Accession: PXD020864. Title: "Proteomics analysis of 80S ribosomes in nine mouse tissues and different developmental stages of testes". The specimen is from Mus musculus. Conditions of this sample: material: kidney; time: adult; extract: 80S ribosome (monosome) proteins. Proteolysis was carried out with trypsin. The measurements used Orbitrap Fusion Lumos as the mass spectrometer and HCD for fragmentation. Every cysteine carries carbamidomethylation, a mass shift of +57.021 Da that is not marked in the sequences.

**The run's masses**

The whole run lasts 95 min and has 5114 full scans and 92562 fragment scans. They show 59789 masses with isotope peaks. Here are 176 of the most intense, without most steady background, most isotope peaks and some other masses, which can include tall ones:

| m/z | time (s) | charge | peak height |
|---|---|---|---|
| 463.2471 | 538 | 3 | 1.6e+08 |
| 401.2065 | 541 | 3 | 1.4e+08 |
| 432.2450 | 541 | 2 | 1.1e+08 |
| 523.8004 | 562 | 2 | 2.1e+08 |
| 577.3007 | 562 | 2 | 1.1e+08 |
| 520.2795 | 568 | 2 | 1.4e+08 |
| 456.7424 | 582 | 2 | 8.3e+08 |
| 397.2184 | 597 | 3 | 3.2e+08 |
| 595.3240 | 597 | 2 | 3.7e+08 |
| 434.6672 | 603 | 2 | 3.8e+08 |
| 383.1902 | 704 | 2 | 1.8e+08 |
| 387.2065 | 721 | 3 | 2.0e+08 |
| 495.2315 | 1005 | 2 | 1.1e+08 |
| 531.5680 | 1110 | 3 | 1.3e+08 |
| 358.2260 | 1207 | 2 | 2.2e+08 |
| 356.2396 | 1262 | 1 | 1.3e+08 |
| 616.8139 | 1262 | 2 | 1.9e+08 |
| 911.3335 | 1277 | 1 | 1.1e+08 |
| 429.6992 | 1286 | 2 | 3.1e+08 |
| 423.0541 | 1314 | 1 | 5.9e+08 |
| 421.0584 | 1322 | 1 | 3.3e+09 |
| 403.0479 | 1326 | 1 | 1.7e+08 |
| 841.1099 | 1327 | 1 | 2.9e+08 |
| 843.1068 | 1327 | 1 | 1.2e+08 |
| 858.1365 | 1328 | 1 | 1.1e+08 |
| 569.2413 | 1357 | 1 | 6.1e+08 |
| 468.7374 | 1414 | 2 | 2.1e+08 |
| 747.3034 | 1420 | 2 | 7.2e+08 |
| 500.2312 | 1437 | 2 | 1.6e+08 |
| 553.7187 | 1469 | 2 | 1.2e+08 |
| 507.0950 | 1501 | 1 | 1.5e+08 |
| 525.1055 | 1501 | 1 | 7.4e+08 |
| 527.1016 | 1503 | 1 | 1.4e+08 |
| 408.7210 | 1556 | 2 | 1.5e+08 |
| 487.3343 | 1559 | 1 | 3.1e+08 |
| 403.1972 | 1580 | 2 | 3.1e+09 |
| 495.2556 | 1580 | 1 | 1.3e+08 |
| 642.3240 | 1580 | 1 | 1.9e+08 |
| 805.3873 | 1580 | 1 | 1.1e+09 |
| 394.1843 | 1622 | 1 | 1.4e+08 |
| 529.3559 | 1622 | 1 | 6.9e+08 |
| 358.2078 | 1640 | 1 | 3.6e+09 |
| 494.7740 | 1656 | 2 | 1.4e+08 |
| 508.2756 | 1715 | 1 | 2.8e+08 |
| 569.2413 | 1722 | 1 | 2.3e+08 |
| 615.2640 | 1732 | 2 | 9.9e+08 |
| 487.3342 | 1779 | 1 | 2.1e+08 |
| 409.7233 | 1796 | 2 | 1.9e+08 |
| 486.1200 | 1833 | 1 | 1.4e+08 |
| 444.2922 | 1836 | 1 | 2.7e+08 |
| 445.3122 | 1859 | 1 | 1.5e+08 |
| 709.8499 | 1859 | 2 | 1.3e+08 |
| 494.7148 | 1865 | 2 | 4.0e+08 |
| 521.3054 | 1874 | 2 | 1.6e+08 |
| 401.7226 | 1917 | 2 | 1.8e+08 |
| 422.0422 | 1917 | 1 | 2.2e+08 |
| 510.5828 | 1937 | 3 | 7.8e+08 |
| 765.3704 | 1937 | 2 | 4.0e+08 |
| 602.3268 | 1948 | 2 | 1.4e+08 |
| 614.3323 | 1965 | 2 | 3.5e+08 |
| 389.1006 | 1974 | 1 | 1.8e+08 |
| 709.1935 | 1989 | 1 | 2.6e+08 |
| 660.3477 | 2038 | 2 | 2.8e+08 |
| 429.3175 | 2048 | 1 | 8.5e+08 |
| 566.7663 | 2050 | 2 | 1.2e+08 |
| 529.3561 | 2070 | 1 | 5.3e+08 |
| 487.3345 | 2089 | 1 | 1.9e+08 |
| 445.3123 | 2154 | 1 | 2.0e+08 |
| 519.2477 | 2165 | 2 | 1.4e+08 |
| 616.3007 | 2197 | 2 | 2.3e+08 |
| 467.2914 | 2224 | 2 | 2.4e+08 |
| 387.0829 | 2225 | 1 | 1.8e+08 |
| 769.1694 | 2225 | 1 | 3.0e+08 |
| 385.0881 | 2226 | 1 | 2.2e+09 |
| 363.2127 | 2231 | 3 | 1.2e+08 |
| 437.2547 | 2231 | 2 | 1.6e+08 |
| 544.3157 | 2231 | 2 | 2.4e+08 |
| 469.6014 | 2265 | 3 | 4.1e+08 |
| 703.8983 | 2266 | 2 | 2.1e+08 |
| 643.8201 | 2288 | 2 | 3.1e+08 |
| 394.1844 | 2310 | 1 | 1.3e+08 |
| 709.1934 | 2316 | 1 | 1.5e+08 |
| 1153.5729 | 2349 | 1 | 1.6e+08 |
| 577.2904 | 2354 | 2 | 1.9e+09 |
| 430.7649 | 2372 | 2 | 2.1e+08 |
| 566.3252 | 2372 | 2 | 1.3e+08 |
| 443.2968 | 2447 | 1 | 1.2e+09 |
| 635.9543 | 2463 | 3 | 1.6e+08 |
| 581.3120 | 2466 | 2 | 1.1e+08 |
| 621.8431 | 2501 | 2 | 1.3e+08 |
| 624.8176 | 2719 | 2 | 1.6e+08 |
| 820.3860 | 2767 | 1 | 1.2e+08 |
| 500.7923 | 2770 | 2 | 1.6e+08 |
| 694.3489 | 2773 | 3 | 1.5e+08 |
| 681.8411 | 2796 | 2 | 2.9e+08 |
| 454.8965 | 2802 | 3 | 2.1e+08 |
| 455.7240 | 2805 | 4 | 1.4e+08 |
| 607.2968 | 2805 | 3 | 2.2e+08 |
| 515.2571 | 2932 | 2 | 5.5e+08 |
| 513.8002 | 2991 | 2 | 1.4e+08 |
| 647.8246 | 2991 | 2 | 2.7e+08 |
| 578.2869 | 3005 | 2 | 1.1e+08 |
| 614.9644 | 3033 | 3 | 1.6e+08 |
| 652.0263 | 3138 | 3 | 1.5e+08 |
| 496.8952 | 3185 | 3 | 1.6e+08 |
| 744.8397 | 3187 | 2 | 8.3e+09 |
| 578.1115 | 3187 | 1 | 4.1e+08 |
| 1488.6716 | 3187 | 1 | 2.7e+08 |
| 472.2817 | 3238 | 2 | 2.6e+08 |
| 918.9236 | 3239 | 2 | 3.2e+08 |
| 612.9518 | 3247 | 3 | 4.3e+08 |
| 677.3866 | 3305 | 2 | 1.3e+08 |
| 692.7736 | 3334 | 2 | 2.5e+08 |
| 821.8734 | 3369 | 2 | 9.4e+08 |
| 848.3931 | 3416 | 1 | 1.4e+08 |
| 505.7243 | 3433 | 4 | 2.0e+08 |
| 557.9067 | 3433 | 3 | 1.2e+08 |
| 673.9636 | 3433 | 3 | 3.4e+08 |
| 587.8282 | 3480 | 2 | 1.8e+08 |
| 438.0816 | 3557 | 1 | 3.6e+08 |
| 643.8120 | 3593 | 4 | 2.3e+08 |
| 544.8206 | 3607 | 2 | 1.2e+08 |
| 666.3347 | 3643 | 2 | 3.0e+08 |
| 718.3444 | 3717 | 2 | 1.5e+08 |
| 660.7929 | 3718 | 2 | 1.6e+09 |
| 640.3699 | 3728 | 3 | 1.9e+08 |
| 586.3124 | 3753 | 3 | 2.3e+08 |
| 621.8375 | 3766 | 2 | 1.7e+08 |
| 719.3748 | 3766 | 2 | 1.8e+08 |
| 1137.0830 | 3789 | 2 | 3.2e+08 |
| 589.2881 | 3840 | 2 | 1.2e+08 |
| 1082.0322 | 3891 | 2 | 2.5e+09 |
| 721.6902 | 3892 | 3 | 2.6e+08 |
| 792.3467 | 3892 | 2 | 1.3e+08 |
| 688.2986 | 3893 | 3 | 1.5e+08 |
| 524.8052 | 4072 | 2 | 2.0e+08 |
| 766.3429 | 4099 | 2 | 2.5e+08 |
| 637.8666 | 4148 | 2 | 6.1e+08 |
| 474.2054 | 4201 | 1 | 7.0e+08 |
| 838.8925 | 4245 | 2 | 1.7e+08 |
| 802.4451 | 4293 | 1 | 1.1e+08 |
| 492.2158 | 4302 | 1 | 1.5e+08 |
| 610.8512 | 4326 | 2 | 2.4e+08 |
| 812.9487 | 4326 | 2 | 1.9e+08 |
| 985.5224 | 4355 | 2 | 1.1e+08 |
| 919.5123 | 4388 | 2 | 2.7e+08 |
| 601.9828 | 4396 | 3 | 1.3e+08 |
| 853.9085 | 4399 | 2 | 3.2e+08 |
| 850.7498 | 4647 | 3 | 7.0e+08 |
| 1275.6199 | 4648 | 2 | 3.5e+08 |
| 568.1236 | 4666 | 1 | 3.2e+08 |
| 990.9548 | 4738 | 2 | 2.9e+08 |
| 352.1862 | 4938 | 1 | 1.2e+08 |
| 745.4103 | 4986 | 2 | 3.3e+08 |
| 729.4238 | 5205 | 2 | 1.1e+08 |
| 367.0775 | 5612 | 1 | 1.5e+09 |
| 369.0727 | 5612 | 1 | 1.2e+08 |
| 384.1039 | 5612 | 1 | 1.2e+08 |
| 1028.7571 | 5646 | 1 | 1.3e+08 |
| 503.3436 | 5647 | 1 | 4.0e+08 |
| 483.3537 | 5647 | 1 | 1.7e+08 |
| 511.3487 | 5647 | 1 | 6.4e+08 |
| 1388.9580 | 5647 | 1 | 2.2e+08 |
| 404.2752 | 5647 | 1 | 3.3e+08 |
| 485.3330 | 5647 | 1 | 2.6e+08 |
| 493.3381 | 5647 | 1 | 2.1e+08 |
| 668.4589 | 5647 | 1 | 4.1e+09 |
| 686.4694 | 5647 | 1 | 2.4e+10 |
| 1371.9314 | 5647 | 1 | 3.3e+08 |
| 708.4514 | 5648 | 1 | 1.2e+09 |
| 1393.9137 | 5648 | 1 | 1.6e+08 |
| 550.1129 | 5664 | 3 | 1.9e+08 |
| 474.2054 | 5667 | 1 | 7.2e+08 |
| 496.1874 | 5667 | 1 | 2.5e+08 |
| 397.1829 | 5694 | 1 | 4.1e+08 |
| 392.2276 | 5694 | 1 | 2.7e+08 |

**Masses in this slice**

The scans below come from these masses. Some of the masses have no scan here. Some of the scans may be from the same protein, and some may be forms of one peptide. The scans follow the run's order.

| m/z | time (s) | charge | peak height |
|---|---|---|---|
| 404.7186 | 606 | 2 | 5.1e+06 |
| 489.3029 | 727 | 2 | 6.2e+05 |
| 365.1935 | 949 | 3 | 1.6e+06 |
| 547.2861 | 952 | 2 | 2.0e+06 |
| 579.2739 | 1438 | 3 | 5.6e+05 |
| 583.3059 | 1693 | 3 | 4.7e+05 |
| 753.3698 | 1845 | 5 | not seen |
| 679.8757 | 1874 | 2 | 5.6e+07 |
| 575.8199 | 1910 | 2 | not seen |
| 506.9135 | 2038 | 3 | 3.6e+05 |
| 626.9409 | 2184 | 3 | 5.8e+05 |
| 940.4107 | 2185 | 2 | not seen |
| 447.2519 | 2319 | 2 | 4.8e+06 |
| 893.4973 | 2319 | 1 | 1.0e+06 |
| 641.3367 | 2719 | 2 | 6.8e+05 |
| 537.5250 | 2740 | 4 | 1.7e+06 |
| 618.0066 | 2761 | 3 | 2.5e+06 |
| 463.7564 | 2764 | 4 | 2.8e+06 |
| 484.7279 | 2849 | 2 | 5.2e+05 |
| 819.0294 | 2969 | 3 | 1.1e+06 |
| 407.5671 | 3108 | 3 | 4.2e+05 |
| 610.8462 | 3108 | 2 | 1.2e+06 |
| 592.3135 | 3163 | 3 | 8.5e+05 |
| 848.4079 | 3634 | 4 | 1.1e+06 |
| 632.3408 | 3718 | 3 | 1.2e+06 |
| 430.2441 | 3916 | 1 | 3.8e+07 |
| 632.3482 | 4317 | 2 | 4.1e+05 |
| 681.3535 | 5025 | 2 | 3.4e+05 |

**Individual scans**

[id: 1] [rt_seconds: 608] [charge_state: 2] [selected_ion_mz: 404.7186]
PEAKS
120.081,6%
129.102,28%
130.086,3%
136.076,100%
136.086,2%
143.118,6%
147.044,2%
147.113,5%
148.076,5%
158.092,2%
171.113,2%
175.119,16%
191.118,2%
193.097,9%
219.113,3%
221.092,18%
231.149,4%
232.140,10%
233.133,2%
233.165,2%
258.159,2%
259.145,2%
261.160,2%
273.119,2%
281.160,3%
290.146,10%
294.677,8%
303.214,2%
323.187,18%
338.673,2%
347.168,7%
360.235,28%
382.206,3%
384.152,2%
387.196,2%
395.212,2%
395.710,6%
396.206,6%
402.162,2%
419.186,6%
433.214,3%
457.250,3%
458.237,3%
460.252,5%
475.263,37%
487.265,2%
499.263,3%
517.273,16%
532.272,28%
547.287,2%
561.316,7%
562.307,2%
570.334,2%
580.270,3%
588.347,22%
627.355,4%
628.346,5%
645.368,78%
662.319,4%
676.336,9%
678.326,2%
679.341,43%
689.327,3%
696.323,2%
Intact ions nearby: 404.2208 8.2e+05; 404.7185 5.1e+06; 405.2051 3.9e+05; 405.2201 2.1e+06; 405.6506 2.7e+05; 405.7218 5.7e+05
What it could be: {"YGLDGRK": "99%"}
Ion assignments: y1-H2O+ at 129.102 | y1-NH3+ at 130.086 | Imm-Y at 136.076 | int(GL-CO) at 143.118 | y1+ at 147.113 | int(GL) at 171.113 | a2+ at 193.097 | b2+ at 221.092 | y5++ at 294.677 | y2+ at 303.214 | y6++ at 323.187 | y3+ at 360.235 | precursor-H2O++ at 395.710 | precursor-NH3++ at 396.206 | y4-H2O+ at 457.250 | y4-NH3+ at 458.237 | y4+ at 475.263 | y5-H2O+ at 570.334 | y5+ at 588.347 | y6-H2O+ at 627.355 | y6-NH3+ at 628.346 | y6+ at 645.368 | b6+ at 662.319

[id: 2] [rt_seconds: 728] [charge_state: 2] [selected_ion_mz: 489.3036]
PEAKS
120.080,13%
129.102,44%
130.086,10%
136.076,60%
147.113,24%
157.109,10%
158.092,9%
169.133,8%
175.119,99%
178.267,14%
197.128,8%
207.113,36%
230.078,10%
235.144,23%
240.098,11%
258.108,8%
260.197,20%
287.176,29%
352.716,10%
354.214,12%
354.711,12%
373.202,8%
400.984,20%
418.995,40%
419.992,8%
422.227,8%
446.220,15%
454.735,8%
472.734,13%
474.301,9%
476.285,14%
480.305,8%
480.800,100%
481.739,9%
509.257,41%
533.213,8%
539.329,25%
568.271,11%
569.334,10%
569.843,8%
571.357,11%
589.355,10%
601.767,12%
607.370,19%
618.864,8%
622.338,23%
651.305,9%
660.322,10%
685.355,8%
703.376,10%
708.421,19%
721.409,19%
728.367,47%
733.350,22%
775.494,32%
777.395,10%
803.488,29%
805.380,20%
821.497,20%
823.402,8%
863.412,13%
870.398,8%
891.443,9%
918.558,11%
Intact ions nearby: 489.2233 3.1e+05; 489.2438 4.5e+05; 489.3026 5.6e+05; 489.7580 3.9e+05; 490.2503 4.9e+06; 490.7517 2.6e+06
What it could be: {"RLHLSPVR": "99%"}
Ion assignments: y1-H2O+ at 157.109 | y1-NH3+ at 158.092 | y1+ at 175.119 | b6++ at 352.716 | y3-NH3+ at 354.214 | y6++ at 354.711 | precursor-H2O++ at 480.305 | y5+ at 571.357 | b5-H2O+ at 589.355 | b5+ at 607.370 | y6+ at 708.421 | a7+ at 775.494 | b7+ at 803.488 | y7+ at 821.497
Further peaks fit a co-eluting peptide: QEVISTSSK/2 at m/z 489.76, with y1+ at 147.113 | b2+ at 258.108 | y4+ at 422.227 | y5+ at 509.257 | y6+ at 622.338 | y7+ at 721.409

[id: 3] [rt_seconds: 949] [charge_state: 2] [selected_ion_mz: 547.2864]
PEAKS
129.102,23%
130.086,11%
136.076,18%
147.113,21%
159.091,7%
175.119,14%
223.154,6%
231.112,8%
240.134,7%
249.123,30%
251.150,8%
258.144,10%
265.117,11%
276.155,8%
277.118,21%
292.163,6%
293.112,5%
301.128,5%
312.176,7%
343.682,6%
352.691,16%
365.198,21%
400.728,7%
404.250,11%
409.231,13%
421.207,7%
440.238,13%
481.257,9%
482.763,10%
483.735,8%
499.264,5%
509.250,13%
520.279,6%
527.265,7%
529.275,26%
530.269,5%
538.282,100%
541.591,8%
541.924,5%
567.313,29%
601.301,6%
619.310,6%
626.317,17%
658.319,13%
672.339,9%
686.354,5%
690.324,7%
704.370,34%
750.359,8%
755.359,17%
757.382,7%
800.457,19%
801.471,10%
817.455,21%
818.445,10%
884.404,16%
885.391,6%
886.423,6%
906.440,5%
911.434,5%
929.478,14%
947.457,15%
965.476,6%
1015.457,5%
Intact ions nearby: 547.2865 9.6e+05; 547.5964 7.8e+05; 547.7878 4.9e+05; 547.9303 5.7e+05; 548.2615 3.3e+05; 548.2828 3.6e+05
What it could be: {"EFLHYKEK": "99%"}
Ion assignments: y1-H2O+ at 129.102 | y1-NH3+ at 130.086 | Imm-Y at 136.076 | y1+ at 147.113 | int(LH-CO) at 223.154 | a2+ at 249.123 | int(LH) at 251.150 | y2-H2O+ at 258.144 | y2+ at 276.155 | b2+ at 277.118 | int(YK) at 292.163 | int(HY) at 301.128 | y5-H2O++ at 343.682 | y5++ at 352.691 | y3+ at 404.250 | y6++ at 409.231 | int(YKE) at 421.207 | y7++ at 482.763 | a4+ at 499.264 | b4-H2O+ at 509.250 | b4+ at 527.265 | precursor-H2O++ at 538.282 | y4+ at 567.313 | b5+ at 690.324 | y5+ at 704.370 | y6+ at 817.455 | b7+ at 947.457
Further peaks fit a co-eluting peptide: RKEDEVEEWQHR/3 at m/z 547.60, with y1+ at 175.119 | y2+ at 312.176 | y3+ at 440.238 | b4+ at 529.275 | y4+ at 626.317 | b5+ at 658.319 | y5+ at 755.359 | b6+ at 757.382 | y6+ at 884.404 | b7+ at 886.423

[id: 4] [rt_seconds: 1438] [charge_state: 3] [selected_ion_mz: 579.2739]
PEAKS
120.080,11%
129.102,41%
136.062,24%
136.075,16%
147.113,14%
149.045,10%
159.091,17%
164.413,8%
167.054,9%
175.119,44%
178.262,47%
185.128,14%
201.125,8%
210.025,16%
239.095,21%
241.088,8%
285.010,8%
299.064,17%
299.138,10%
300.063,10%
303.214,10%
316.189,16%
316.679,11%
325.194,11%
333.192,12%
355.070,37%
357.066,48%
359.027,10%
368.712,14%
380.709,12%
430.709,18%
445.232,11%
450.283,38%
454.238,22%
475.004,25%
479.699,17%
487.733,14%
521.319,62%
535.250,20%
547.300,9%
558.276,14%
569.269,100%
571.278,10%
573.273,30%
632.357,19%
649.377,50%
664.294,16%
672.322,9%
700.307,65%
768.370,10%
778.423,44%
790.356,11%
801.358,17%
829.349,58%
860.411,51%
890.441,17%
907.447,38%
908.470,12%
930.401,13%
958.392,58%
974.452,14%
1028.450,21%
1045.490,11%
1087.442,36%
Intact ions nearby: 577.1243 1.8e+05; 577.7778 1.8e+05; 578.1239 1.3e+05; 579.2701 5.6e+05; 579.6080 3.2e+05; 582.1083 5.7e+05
What it could be: {"RPAEDMEEEQAFKR": "99%"}
Ion assignments: Imm-F at 120.080 | y1+ at 175.119 | y2+ at 303.214 | y5-NH3++ at 316.679 | b3+ at 325.194 | y6-H2O++ at 380.709 | y7-H2O++ at 445.232 | y3+ at 450.283 | b4+ at 454.238 | b8++ at 479.699 | y4+ at 521.319 | b5+ at 569.269 | precursor-H2O+++ at 573.273 | y5-NH3+ at 632.357 | y5+ at 649.377 | b6+ at 700.307 | y6+ at 778.423 | y13++ at 790.356 | a7+ at 801.358 | b7+ at 829.349 | y7-NH3+ at 890.441 | a8+ at 930.401 | b8+ at 958.392 | b9+ at 1087.442

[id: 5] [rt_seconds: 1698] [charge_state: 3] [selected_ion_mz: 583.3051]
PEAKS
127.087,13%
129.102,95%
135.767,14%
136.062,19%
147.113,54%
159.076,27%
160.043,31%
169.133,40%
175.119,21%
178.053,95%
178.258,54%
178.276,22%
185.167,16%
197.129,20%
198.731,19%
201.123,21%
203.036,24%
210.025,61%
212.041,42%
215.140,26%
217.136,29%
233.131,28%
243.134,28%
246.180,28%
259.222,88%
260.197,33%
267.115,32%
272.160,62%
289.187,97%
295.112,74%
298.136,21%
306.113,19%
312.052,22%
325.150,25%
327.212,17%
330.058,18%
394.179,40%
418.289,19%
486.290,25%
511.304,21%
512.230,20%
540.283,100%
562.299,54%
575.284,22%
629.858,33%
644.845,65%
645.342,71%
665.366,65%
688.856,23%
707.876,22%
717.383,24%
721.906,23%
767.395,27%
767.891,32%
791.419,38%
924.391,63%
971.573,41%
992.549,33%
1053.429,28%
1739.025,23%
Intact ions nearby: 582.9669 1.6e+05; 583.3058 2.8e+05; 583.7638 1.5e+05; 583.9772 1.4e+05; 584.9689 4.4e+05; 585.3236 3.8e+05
What it could be: {"GTM[Oxidation]IASEAPLLHHQVK": "90%"}
Ion assignments: y1-H2O+ at 129.102 | y1+ at 147.113 | b2+ at 159.076 | y2+ at 246.180 | b3+ at 306.113 | y8++ at 486.290 | y4+ at 511.304 | y11++ at 629.858 | y12++ at 665.366 | y13++ at 721.906 | y8+ at 971.573

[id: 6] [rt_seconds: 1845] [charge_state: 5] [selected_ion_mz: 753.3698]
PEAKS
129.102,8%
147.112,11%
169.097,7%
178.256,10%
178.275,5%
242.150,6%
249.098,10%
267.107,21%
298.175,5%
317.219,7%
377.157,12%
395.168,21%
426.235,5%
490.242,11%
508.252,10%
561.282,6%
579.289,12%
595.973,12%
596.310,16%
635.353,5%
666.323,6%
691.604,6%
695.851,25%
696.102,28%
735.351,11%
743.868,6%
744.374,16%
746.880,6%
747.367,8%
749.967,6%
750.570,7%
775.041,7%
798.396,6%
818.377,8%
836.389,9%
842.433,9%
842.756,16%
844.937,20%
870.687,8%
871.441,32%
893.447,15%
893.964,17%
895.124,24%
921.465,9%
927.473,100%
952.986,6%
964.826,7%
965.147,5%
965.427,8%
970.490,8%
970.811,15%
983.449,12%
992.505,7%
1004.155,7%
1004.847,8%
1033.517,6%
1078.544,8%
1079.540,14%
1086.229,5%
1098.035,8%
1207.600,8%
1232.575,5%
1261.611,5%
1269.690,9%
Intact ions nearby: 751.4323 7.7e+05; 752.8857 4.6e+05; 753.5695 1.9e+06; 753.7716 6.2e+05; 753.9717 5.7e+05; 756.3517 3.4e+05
What it could be: {"EHQLASSTEPASSSRPPSQPPVPRPEHCEGAAAGLK": "90%"}
Ion assignments: y1-H2O+ at 129.102 | y1+ at 147.112 | int(PA) at 169.097 | int(QL) at 242.150 | b2-H2O+ at 249.098 | b2+ at 267.107 | y3+ at 317.219 | b3-H2O+ at 377.157 | b3+ at 395.168 | b4-H2O+ at 490.242 | b4+ at 508.252 | b5-H2O+ at 561.282 | b5+ at 579.289 | y17+++ at 595.973 | y17+++ isotope at 596.310 | b6+ at 666.323 | b7-H2O+ at 735.351 | y14++ at 746.880 | precursor-NH3^5 at 749.967 | b8-H2O+ at 836.389 | y24+++ at 842.433 | y16++ at 844.937 | y25+++ at 871.441 | y17++ at 893.447 | y26+++ at 895.124 | y27+++ at 927.473 | b9-H2O+ at 965.427 | y28+++ at 970.490 | b9+ at 983.449 | y19-NH3++ at 992.505 | y29+++ at 1004.155 | y21++ at 1098.035

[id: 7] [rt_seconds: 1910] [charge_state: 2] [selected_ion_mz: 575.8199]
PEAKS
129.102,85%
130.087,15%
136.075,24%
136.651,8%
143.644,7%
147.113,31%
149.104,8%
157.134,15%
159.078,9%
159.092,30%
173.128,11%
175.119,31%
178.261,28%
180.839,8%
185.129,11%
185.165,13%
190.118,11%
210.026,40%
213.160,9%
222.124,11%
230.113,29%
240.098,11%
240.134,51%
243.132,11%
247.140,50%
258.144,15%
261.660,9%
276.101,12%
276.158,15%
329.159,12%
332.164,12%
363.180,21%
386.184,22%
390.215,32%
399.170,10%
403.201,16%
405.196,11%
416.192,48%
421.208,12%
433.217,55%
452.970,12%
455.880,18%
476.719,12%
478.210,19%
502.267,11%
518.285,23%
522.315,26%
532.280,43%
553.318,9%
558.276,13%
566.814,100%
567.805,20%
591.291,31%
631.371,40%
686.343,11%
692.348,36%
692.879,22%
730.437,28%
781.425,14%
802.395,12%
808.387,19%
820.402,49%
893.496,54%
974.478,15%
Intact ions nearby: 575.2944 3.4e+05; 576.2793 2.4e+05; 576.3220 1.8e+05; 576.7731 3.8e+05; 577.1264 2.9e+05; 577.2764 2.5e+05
What it could be: {"EKYVLLEEK": "99%"}
Ion assignments: y1-H2O+ at 129.102 | y1-NH3+ at 130.087 | Imm-Y at 136.075 | y1+ at 147.113 | b2-H2O+ at 240.134 | b2+ at 258.144 | y2+ at 276.158 | b3-H2O+ at 403.201 | y3+ at 405.196 | b3+ at 421.208 | b4-H2O+ at 502.267 | y4+ at 518.285 | precursor-H2O++ at 566.814 | y5+ at 631.371 | y6+ at 730.437 | y7+ at 893.496
Further peaks fit a co-eluting peptide: IAM[Oxidation]QTLDMGR/2 at m/z 576.28, with y1+ at 175.119 | b2+ at 185.129 | b3+ at 332.164 | y3+ at 363.180 | y4+ at 478.210 | y5+ at 591.291 | y7+ at 820.402

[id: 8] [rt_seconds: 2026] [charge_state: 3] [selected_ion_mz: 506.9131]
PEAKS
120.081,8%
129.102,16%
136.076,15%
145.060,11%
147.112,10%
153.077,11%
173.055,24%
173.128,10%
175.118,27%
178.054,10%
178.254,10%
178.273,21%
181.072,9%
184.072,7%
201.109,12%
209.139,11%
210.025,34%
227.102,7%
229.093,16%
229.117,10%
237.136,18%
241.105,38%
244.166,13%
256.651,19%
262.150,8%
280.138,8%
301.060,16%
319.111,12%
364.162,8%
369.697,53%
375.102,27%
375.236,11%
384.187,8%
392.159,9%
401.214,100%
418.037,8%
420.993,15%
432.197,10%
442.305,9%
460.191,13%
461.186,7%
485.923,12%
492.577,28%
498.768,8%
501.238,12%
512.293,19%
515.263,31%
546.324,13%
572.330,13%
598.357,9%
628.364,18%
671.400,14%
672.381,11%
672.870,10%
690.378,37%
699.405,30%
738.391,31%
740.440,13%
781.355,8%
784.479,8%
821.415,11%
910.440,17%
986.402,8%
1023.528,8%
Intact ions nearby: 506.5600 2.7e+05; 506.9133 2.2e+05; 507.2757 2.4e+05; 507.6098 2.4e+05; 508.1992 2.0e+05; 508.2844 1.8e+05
What it could be: {"[Carbamyl]-HVESIGDPEHISR": "80%"}
Ion assignments: a1+ at 153.077 | y1+ at 175.118 | b1+ at 181.072 | y4++ at 256.651 | y2+ at 262.150 | b2+ at 280.138 | int(PEH) at 364.162 | y6++ at 369.697 | y3+ at 375.236 | precursor-NH3+++ at 501.238 | y4+ at 512.293 | y6+ at 738.391 | b7+ at 781.355 | y8+ at 910.440 | y9+ at 1023.528

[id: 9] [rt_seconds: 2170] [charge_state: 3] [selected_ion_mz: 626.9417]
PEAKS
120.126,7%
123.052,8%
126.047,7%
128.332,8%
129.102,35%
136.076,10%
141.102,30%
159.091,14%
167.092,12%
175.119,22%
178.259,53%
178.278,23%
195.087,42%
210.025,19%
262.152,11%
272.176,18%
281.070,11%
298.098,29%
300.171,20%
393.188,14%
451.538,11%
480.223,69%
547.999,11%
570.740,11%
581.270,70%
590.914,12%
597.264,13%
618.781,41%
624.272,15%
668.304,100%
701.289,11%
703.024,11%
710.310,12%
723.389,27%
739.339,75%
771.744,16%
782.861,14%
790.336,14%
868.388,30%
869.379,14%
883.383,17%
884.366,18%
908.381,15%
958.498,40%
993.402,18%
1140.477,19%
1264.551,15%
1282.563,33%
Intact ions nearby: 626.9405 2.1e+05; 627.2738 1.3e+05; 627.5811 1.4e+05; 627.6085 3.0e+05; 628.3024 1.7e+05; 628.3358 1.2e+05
What it could be: {"IWCHPDTTEASTSMSR": "99%"}
Ion assignments: Imm-W at 159.091 | y1+ at 175.119 | y2+ at 262.152 | a2+ at 272.176 | int(CH) at 298.098 | b2+ at 300.171 | y3+ at 393.188 | y4+ at 480.223 | b9++ at 570.740 | y5+ at 581.270 | b4+ at 597.264 | y6+ at 668.304 | y13++ at 710.310 | y7+ at 739.339 | y14++ at 790.336 | y8+ at 868.388 | y15++ at 883.383 | b9+ at 1140.477 | y12-H2O+ at 1264.551 | y12+ at 1282.563

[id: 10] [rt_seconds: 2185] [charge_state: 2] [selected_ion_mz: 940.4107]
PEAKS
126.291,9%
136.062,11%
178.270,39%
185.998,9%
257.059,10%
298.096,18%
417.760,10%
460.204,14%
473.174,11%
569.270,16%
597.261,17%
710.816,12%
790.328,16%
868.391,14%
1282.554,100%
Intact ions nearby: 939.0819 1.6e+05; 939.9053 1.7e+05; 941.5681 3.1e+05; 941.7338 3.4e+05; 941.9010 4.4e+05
What it could be: {"IWCHPDTTEASTSMSR via the M+1 peak": "90%"}
Ion assignments: int(CH) at 298.096 | b3+ at 460.204 | a4+ at 569.270 | b4+ at 597.261 | y14++ at 790.328 | y8+ at 868.391 | y12+ at 1282.554

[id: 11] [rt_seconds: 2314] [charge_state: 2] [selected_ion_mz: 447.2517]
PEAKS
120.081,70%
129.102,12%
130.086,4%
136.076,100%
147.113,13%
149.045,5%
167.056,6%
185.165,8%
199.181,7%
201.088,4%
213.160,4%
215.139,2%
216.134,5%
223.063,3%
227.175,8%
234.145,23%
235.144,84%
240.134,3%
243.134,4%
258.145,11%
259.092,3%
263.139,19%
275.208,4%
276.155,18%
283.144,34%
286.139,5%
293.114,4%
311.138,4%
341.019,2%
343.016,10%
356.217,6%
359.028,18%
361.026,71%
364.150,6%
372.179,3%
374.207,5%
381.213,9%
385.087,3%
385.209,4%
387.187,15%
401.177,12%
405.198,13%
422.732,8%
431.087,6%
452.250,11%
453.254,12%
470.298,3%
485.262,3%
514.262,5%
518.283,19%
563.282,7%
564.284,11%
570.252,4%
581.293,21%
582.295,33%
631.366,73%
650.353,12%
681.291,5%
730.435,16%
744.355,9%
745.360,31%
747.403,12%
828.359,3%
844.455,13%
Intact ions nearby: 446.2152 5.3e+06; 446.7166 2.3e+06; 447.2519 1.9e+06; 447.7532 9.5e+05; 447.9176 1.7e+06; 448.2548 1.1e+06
Against scan 7, the neutral mass is about 257.14 Da lighter. The peaks in common include scan 7's y1+, y2+, y3+, y4+, y5+ and y6+.
What it could be: {"YVLLEEK": "99%"}
Ion assignments: y1-H2O+ at 129.102 | y1-NH3+ at 130.086 | Imm-Y at 136.076 | y1+ at 147.113 | int(VL-CO) at 185.165 | int(LL-CO) at 199.181 | int(VL) at 213.160 | int(LE-CO) at 215.139 | int(LL) at 227.175 | a2+ at 235.144 | int(LE) at 243.134 | y2-H2O+ at 258.145 | int(EE) at 259.092 | b2+ at 263.139 | y2+ at 276.155 | int(LLE) at 356.217 | int(LEE) at 372.179 | y3-H2O+ at 387.187 | y3+ at 405.198 | int(LLEE) at 485.262 | y4+ at 518.283 | y5+ at 631.366 | y6+ at 730.435
Further peaks fit a co-eluting peptide: FYEAFSK/2 at m/z 446.21, with y2+ at 234.145 | b2+ at 311.138 | y3+ at 381.213 | y4+ at 452.250 | y5+ at 581.293 | y6+ at 744.355

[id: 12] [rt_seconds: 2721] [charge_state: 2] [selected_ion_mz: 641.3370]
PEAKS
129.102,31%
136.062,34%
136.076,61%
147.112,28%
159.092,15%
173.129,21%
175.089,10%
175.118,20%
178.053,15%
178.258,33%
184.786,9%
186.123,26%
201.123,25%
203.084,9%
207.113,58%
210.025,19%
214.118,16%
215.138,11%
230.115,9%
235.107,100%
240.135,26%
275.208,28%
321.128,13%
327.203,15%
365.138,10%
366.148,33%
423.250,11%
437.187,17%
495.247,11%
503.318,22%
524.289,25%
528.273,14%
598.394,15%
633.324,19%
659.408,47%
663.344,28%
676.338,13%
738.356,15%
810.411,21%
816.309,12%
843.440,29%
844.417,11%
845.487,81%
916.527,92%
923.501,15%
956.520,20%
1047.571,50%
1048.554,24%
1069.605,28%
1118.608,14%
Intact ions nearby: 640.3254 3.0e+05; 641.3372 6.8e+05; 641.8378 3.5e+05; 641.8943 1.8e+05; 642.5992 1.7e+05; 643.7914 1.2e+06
What it could be: {"YAMAWGVVEKK": "99%"}
Ion assignments: y1-H2O+ at 129.102 | Imm-Y at 136.076 | y1+ at 147.112 | Imm-W at 159.092 | int(AM-CO) at 175.089 | int(AM) at 203.084 | a2+ at 207.113 | b2+ at 235.107 | y2+ at 275.208 | b3+ at 366.148 | y7++ at 423.250 | b4+ at 437.187 | y4+ at 503.318 | y9++ at 524.289 | y6+ at 659.408 | y7+ at 845.487 | y8+ at 916.527 | y9+ at 1047.571 | y10+ at 1118.608

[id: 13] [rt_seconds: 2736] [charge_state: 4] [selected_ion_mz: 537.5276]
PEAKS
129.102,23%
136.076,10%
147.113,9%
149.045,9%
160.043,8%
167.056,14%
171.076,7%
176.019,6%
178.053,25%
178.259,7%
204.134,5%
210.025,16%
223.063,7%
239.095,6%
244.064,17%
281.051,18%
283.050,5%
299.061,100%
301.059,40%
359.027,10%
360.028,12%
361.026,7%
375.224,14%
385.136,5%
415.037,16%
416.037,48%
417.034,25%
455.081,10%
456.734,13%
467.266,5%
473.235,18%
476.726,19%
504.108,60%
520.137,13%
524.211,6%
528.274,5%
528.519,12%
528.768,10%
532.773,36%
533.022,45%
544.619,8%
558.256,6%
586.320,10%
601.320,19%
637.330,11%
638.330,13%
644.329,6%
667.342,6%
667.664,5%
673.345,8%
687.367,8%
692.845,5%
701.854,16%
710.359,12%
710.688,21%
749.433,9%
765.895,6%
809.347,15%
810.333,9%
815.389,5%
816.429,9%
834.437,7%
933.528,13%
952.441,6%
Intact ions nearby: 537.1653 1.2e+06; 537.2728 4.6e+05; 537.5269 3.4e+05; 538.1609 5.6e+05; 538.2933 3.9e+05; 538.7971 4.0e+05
What it could be: {"HMVHGATFAYVPSPQVLHR": "60%"}
Ion assignments: Imm-Y at 136.076 | y6++ at 375.224 | y8++ at 467.266 | b9++ at 476.726 | precursor-H2O++++ at 533.022 | b10++ at 558.256 | y6+ at 749.433 | y8+ at 933.528 | b9+ at 952.441

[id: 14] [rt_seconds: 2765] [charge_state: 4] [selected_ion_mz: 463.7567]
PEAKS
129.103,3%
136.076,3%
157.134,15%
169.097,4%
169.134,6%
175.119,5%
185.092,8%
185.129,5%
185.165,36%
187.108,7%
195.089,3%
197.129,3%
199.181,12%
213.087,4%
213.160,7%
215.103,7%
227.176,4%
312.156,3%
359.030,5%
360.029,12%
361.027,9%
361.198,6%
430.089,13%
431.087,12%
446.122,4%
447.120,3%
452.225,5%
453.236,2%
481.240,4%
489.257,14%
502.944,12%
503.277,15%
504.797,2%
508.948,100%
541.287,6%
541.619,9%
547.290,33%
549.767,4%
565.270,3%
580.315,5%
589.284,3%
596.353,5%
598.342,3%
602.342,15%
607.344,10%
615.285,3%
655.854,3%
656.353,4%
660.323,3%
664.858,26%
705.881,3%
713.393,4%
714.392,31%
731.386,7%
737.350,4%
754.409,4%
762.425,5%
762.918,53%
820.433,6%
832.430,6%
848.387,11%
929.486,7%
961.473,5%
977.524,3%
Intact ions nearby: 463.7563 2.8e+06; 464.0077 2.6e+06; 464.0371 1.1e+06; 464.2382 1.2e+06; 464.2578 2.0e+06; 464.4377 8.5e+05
What it could be: {"LVDPVDRKPTEIQWR": "99%"}
Ion assignments: int(PV-CO) at 169.134 | y1+ at 175.119 | int(DP-CO) at 185.092 | a2+ at 185.165 | int(VD-CO) at 187.108 | int(PV) at 197.129 | int(DP) at 213.087 | b2+ at 213.160 | int(VD) at 215.103 | int(VDP) at 312.156 | y2+ at 361.198 | y3+ at 489.257 | y12+++ at 508.948 | y13+++ at 547.290 | y14+++ at 580.315 | int(PVDRK) at 596.353 | y9-H2O++ at 598.342 | y4+ at 602.342 | y9++ at 607.344 | y10-H2O++ at 655.854 | y10-H2O++ isotope at 656.353 | y10++ at 664.858 | y11-NH3++ at 705.881 | y11++ at 714.392 | y5+ at 731.386 | y12-NH3++ at 754.409 | y12++ at 762.918 | y13++ at 820.433 | y6+ at 832.430 | y7+ at 929.486

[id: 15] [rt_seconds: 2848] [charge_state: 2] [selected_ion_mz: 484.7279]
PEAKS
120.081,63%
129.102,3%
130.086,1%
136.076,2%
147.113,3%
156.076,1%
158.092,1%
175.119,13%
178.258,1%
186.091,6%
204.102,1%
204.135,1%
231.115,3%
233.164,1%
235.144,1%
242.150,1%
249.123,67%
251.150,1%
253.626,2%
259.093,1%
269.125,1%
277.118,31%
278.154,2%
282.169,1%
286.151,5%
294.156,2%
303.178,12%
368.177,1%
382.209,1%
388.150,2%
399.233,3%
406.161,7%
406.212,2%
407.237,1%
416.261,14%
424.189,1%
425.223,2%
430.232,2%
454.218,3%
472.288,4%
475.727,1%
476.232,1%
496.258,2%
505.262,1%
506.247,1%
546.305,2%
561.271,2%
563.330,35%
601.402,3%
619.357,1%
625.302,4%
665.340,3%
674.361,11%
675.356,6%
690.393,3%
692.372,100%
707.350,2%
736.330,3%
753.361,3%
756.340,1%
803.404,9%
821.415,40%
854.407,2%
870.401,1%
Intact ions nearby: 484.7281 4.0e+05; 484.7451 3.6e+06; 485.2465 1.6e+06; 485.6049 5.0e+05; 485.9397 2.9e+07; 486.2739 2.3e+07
What it could be: {"M[Oxidation]EEFLQR": "99%"}
Ion assignments: Imm-F at 120.081 | y1-NH3+ at 158.092 | y1+ at 175.119 | int(LQ) at 242.150 | int(EF-CO) at 249.123 | int(EE) at 259.093 | int(EF) at 277.118 | y4++ at 282.169 | y2-NH3+ at 286.151 | y2+ at 303.178 | int(EEF-H2O) at 388.150 | y3-NH3+ at 399.233 | int(EEF) at 406.161 | y3+ at 416.261 | precursor-H2O++ at 475.727 | precursor-H2O++ isotope at 476.232 | y4-NH3+ at 546.305 | y4+ at 563.330 | y5-H2O+ at 674.361 | y5+ at 692.372 | y6-H2O+ at 803.404 | y6+ at 821.415

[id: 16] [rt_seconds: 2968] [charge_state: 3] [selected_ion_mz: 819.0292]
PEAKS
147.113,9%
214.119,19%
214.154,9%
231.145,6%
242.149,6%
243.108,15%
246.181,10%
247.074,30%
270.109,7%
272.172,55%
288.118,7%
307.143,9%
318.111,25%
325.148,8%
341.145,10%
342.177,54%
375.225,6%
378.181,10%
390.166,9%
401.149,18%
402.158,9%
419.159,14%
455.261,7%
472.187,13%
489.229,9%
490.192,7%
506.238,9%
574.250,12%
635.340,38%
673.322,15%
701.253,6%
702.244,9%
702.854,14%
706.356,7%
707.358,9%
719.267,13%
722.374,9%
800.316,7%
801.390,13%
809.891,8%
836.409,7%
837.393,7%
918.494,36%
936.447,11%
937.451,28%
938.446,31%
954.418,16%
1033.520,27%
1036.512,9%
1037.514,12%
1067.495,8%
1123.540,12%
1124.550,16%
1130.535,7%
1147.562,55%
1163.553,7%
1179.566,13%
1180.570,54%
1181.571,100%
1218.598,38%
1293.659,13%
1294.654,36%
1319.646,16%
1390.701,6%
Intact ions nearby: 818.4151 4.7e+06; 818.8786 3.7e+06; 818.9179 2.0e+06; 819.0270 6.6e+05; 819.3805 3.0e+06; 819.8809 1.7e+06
What it could be: {"DAQMVHSNALNEDTQDELGDPR": "60%"}
Ion assignments: y2+ at 272.172 | b9+ at 954.418 | b10+ at 1067.495
Further peaks fit a co-eluting peptide: MDATANDVPSPYEVK/2 at m/z 818.88, with y1+ at 147.113 | y2+ at 246.181 | b2+ at 247.074 | b3+ at 318.111 | y3+ at 375.225 | b4+ at 419.159 | y5+ at 635.340 | b7+ at 719.267 | y6+ at 722.374 | y8+ at 918.494 | y9+ at 1033.520 | y10+ at 1147.562 | y11+ at 1218.598 | y12+ at 1319.646

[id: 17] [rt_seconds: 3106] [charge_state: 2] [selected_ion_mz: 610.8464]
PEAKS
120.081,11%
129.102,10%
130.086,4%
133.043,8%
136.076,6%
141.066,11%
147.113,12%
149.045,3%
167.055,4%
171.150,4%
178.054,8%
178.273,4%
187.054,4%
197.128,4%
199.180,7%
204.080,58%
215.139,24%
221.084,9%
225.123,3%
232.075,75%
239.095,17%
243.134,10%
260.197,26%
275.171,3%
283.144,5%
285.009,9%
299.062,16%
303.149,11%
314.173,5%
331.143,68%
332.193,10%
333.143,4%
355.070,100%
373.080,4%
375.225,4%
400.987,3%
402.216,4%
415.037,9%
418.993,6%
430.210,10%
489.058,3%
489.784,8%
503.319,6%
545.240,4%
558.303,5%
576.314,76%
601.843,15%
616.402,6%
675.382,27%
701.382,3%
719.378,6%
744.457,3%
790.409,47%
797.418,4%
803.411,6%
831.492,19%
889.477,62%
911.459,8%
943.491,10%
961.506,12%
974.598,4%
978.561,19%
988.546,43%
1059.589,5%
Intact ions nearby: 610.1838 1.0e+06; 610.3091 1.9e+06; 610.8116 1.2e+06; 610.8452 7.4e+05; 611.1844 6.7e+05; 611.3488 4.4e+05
What it could be: {"ELFSQIKDLK": "99%"}
Ion assignments: Imm-F at 120.081 | y1-H2O+ at 129.102 | y1-NH3+ at 130.086 | y1+ at 147.113 | a2+ at 215.139 | b2-H2O+ at 225.123 | b2+ at 243.134 | y2+ at 260.197 | y3+ at 375.225 | y8++ at 489.784 | y4+ at 503.319 | precursor-H2O++ at 601.843 | y5+ at 616.402 | y6+ at 744.457 | y7+ at 831.492 | b8-H2O+ at 943.491 | b8+ at 961.506 | y8+ at 978.561
Further peaks fit a co-eluting peptide: CAVVDVPFGGAK/2 at m/z 610.31, with b2+ at 232.075 | y3+ at 275.171 | b3+ at 331.143 | y4+ at 332.193 | b4+ at 430.210 | b5+ at 545.240 | y6+ at 576.314 | y7+ at 675.382 | y8+ at 790.409 | y9+ at 889.477 | y10+ at 988.546 | y11+ at 1059.589

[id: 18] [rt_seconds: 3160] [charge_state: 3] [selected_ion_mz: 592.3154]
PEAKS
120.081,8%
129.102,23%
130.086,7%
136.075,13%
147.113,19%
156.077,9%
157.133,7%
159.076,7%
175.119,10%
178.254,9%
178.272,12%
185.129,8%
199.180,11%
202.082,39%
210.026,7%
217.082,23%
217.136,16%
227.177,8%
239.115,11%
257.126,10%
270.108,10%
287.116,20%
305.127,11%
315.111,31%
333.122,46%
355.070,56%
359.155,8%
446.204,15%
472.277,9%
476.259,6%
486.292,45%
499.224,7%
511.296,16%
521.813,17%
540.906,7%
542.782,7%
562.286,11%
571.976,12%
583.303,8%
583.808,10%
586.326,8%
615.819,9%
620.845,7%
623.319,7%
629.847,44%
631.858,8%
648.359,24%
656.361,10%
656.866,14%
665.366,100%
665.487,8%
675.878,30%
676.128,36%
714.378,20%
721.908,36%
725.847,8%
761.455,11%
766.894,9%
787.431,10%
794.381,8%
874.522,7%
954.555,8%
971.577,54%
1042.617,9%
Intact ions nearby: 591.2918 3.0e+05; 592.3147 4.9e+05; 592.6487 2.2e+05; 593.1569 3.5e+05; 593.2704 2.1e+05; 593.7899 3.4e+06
Compared with scan 5, the neutral mass is about 27.03 Da heavier. Shared peaks include that scan's y1+, y4+, y8+, y8++, y11++, y12++ and y13++.
What it could be: {"[Carbamyl]-GTMIASEAPLLHHQVK": "85%"}
Ion assignments: y1-H2O+ at 129.102 | y1-NH3+ at 130.086 | y1+ at 147.113 | int(IA-CO) at 157.133 | int(AS) at 159.076 | int(IA) at 185.129 | int(LL-CO) at 199.180 | b2+ at 202.082 | int(SE) at 217.082 | int(LL) at 227.177 | a3+ at 305.127 | b3-H2O+ at 315.111 | b3+ at 333.122 | int(ASEA) at 359.155 | b4+ at 446.204 | y8++ at 486.292 | y4+ at 511.296 | y9++ at 521.813 | y10++ at 586.326 | y11-H2O++ at 620.845 | y11++ at 629.847 | y5+ at 648.359 | y12-H2O++ at 656.361 | y12-H2O++ isotope at 656.866 | y12++ at 665.366 | y13++ at 721.908 | y14++ at 787.431 | y7+ at 874.522 | y8-NH3+ at 954.555 | y8+ at 971.577 | y9+ at 1042.617

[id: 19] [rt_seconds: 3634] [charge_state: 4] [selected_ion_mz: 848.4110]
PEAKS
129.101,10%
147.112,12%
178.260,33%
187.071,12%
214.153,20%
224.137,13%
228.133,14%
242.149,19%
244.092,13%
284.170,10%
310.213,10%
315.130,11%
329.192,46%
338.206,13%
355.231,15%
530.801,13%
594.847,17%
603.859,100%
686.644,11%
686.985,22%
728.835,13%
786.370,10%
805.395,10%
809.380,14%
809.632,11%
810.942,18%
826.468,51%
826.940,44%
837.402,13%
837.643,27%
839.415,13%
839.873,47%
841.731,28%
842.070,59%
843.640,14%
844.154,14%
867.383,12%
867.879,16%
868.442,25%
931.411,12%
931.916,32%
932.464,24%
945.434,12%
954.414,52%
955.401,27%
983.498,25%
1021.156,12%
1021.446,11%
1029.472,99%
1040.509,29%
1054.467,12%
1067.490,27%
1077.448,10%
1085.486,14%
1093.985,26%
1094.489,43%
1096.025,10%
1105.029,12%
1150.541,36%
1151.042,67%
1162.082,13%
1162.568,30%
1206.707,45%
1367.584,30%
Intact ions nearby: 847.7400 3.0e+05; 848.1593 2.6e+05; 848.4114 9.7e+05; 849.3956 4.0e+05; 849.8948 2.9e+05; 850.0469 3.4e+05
What it could be: {"DAQMVHSNALNEDTQDELGDPRLEKLWHK via the M+1 peak": "85%"}
Ion assignments: y1-H2O+ at 129.101 | y1+ at 147.112 | b2+ at 187.071 | y2+ at 284.170 | b3+ at 315.130 | y9-H2O++ at 594.847 | y9++ at 603.859 | y13++ at 810.942 | b9+ at 954.414 | y17++ at 1040.509 | b10+ at 1067.490 | y18-H2O++ at 1096.025 | y18++ at 1105.029 | y19++ at 1162.082 | y9+ at 1206.707

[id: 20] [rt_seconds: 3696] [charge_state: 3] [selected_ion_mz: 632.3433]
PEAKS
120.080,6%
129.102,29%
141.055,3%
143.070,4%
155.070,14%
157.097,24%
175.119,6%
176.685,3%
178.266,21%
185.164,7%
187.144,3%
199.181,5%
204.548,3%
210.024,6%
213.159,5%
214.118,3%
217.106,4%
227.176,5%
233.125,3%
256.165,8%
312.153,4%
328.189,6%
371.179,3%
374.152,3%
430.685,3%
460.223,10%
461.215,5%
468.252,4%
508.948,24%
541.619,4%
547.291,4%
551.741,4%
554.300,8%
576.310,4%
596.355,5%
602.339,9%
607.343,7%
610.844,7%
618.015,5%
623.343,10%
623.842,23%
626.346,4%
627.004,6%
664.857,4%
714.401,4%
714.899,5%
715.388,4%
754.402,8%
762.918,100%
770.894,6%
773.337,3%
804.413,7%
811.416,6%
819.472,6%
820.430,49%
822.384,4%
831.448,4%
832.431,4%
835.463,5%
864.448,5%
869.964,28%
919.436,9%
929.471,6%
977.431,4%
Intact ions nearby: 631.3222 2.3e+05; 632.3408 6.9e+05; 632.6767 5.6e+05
Against scan 14, this peptide measures about 43.01 Da heavier. Shared peaks include that scan's y4+, y6+, y9++, y10++, y12++, y12+++, y13++ and y13+++. Shifted by that mass: scan 14's b2+ to 256.165.
What it could be: {"[Carbamyl]-LVDPVDRKPTEIQWR": "85%"}
Ion assignments: a1+ at 129.102 | b1+ at 157.097 | y1+ at 175.119 | b2+ at 256.165 | int(VDP) at 312.153 | y12+++ at 508.948 | y13+++ at 547.291 | int(PVDRK) at 596.355 | y4+ at 602.339 | y9++ at 607.343 | y10++ at 664.857 | y12-NH3++ at 754.402 | y12++ at 762.918 | y13++ at 820.430 | y6+ at 832.431 | y14++ at 869.964

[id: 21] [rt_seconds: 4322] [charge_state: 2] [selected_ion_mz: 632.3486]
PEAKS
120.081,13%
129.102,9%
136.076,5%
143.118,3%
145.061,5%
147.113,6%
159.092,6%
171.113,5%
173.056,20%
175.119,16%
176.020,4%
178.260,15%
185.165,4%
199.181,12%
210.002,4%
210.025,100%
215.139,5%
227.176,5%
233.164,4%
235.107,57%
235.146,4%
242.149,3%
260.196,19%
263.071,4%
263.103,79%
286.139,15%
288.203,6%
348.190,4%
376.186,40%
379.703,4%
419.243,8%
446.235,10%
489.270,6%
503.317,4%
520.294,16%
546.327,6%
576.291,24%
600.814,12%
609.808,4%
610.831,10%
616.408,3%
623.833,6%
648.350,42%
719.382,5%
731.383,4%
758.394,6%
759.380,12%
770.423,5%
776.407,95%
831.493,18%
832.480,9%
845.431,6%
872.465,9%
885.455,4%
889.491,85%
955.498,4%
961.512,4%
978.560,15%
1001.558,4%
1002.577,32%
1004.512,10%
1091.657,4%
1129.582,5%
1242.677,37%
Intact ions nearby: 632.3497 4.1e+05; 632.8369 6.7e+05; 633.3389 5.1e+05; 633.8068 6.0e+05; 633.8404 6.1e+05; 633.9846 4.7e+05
Compared with scan 17, the neutral mass is about 43.00 Da heavier. Recurring here: scan 17's y1+, y2+, y4+, y5+, y7+ and y8+. Shifted by that mass: that scan's b2+ to 286.139, b8+ to 1004.512.
What it could be: {"[Carbamyl]-ELFSQIKDLK": "80%"}
Ion assignments: Imm-F at 120.081 | y1-H2O+ at 129.102 | a1+ at 145.061 | y1+ at 147.113 | b1+ at 173.056 | y2+ at 260.196 | b2+ at 286.139 | int(LFS) at 348.190 | y4+ at 503.317 | y9++ at 546.327 | y5+ at 616.408 | precursor-NH3++ at 623.833 | y7+ at 831.493 | b7-NH3+ at 872.465 | b7+ at 889.491 | y8+ at 978.560 | b8+ at 1004.512 | y9+ at 1091.657

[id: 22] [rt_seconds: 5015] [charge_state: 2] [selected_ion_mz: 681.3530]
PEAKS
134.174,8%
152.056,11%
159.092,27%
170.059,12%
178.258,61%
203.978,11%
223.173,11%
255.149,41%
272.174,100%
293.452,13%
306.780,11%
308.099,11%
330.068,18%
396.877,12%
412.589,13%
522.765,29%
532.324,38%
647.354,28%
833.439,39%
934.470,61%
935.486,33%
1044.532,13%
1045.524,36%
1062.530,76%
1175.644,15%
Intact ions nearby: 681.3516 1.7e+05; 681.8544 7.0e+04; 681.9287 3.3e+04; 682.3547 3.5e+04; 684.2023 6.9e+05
What it could be: {"WLQTWDFLPR": "99%"}
Ion assignments: Imm-W at 159.092 | y2-NH3+ at 255.149 | y2+ at 272.174 | y8-H2O++ at 522.765 | y4+ at 532.324 | y5+ at 647.354 | y6+ at 833.439 | y7+ at 934.470 | y8-H2O+ at 1044.532 | y8-NH3+ at 1045.524 | y8+ at 1062.530 | y9+ at 1175.644

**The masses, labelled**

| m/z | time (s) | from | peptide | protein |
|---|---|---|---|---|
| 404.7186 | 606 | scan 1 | YGLDGRK | Lrpap1 |
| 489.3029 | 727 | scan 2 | RLHLSPVR | Lrpap1 |
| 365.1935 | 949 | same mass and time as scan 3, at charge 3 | EFLHYKEK | Lrpap1 |
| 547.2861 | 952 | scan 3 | EFLHYKEK | Lrpap1 |
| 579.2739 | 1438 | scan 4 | RPAEDMEEEQAFKR | Hnrnpk |
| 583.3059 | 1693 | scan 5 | GTM[Oxidation]IASEAPLLHHQVK | Mrpl24 |
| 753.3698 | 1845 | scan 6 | EHQLASSTEPASSSRPPSQPPVPRPEHCEGAAAGLK | Znrd2 |
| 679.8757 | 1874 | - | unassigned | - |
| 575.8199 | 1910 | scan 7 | EKYVLLEEK | Lrpap1 |
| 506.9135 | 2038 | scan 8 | [Carbamyl]-HVESIGDPEHISR (uncertain) | Lrpap1, if the peptide is right |
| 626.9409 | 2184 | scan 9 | IWCHPDTTEASTSMSR | Slc34a1 |
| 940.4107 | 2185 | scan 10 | IWCHPDTTEASTSMSR via the M+1 peak | Slc34a1 |
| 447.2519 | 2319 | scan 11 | YVLLEEK | Lrpap1 |
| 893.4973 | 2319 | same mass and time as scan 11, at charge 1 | YVLLEEK | Lrpap1 |
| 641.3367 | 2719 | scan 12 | YAMAWGVVEKK | Lactb |
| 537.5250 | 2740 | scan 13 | HMVHGATFAYVPSPQVLHR (uncertain) | Slc34a1, if the peptide is right |
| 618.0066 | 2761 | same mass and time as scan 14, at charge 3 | LVDPVDRKPTEIQWR | Mrpl24 |
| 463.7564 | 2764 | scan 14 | LVDPVDRKPTEIQWR | Mrpl24 |
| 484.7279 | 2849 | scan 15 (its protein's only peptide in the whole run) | M[Oxidation]EEFLQR | Prune2 (rests on one peptide) |
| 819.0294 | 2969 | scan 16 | DAQMVHSNALNEDTQDELGDPR (uncertain) | Lrpap1, if the peptide is right |
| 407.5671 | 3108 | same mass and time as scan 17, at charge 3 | ELFSQIKDLK | Tmt1b |
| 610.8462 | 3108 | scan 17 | ELFSQIKDLK | Tmt1b |
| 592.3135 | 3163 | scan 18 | [Carbamyl]-GTMIASEAPLLHHQVK | Mrpl24 |
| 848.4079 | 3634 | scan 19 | DAQMVHSNALNEDTQDELGDPRLEKLWHK via the M+1 peak | Lrpap1 |
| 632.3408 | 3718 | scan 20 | [Carbamyl]-LVDPVDRKPTEIQWR | Mrpl24 |
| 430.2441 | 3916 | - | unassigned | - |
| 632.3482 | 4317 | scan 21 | [Carbamyl]-ELFSQIKDLK (uncertain) | Tmt1b, if the peptide is right |
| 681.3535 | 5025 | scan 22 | WLQTWDFLPR | Slc34a1 |

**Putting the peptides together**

- Scans 1, 2, 3, 7, 11 and 19: 6 peptides of Alpha-2-macroglobulin receptor-associated protein (Lrpap1, P55302). These scans cover residues 71-78, 125-160, 178-185 and 325-333 of its 360 residues. Scans 8 and 16 may belong here too.
- Scans 5, 14, 18 and 20: 2 peptides of Large ribosomal subunit protein uL24m (Mrpl24, Q9CQ06). These scans cover residues 106-136 of its 216 residues.
- Scans 9, 10 and 22: 2 peptides of Sodium-dependent phosphate transport protein 2A (Slc34a1, Q60825). These scans cover residues 304-319 and 570-579 of its 637 residues. Scan 13 may belong here too.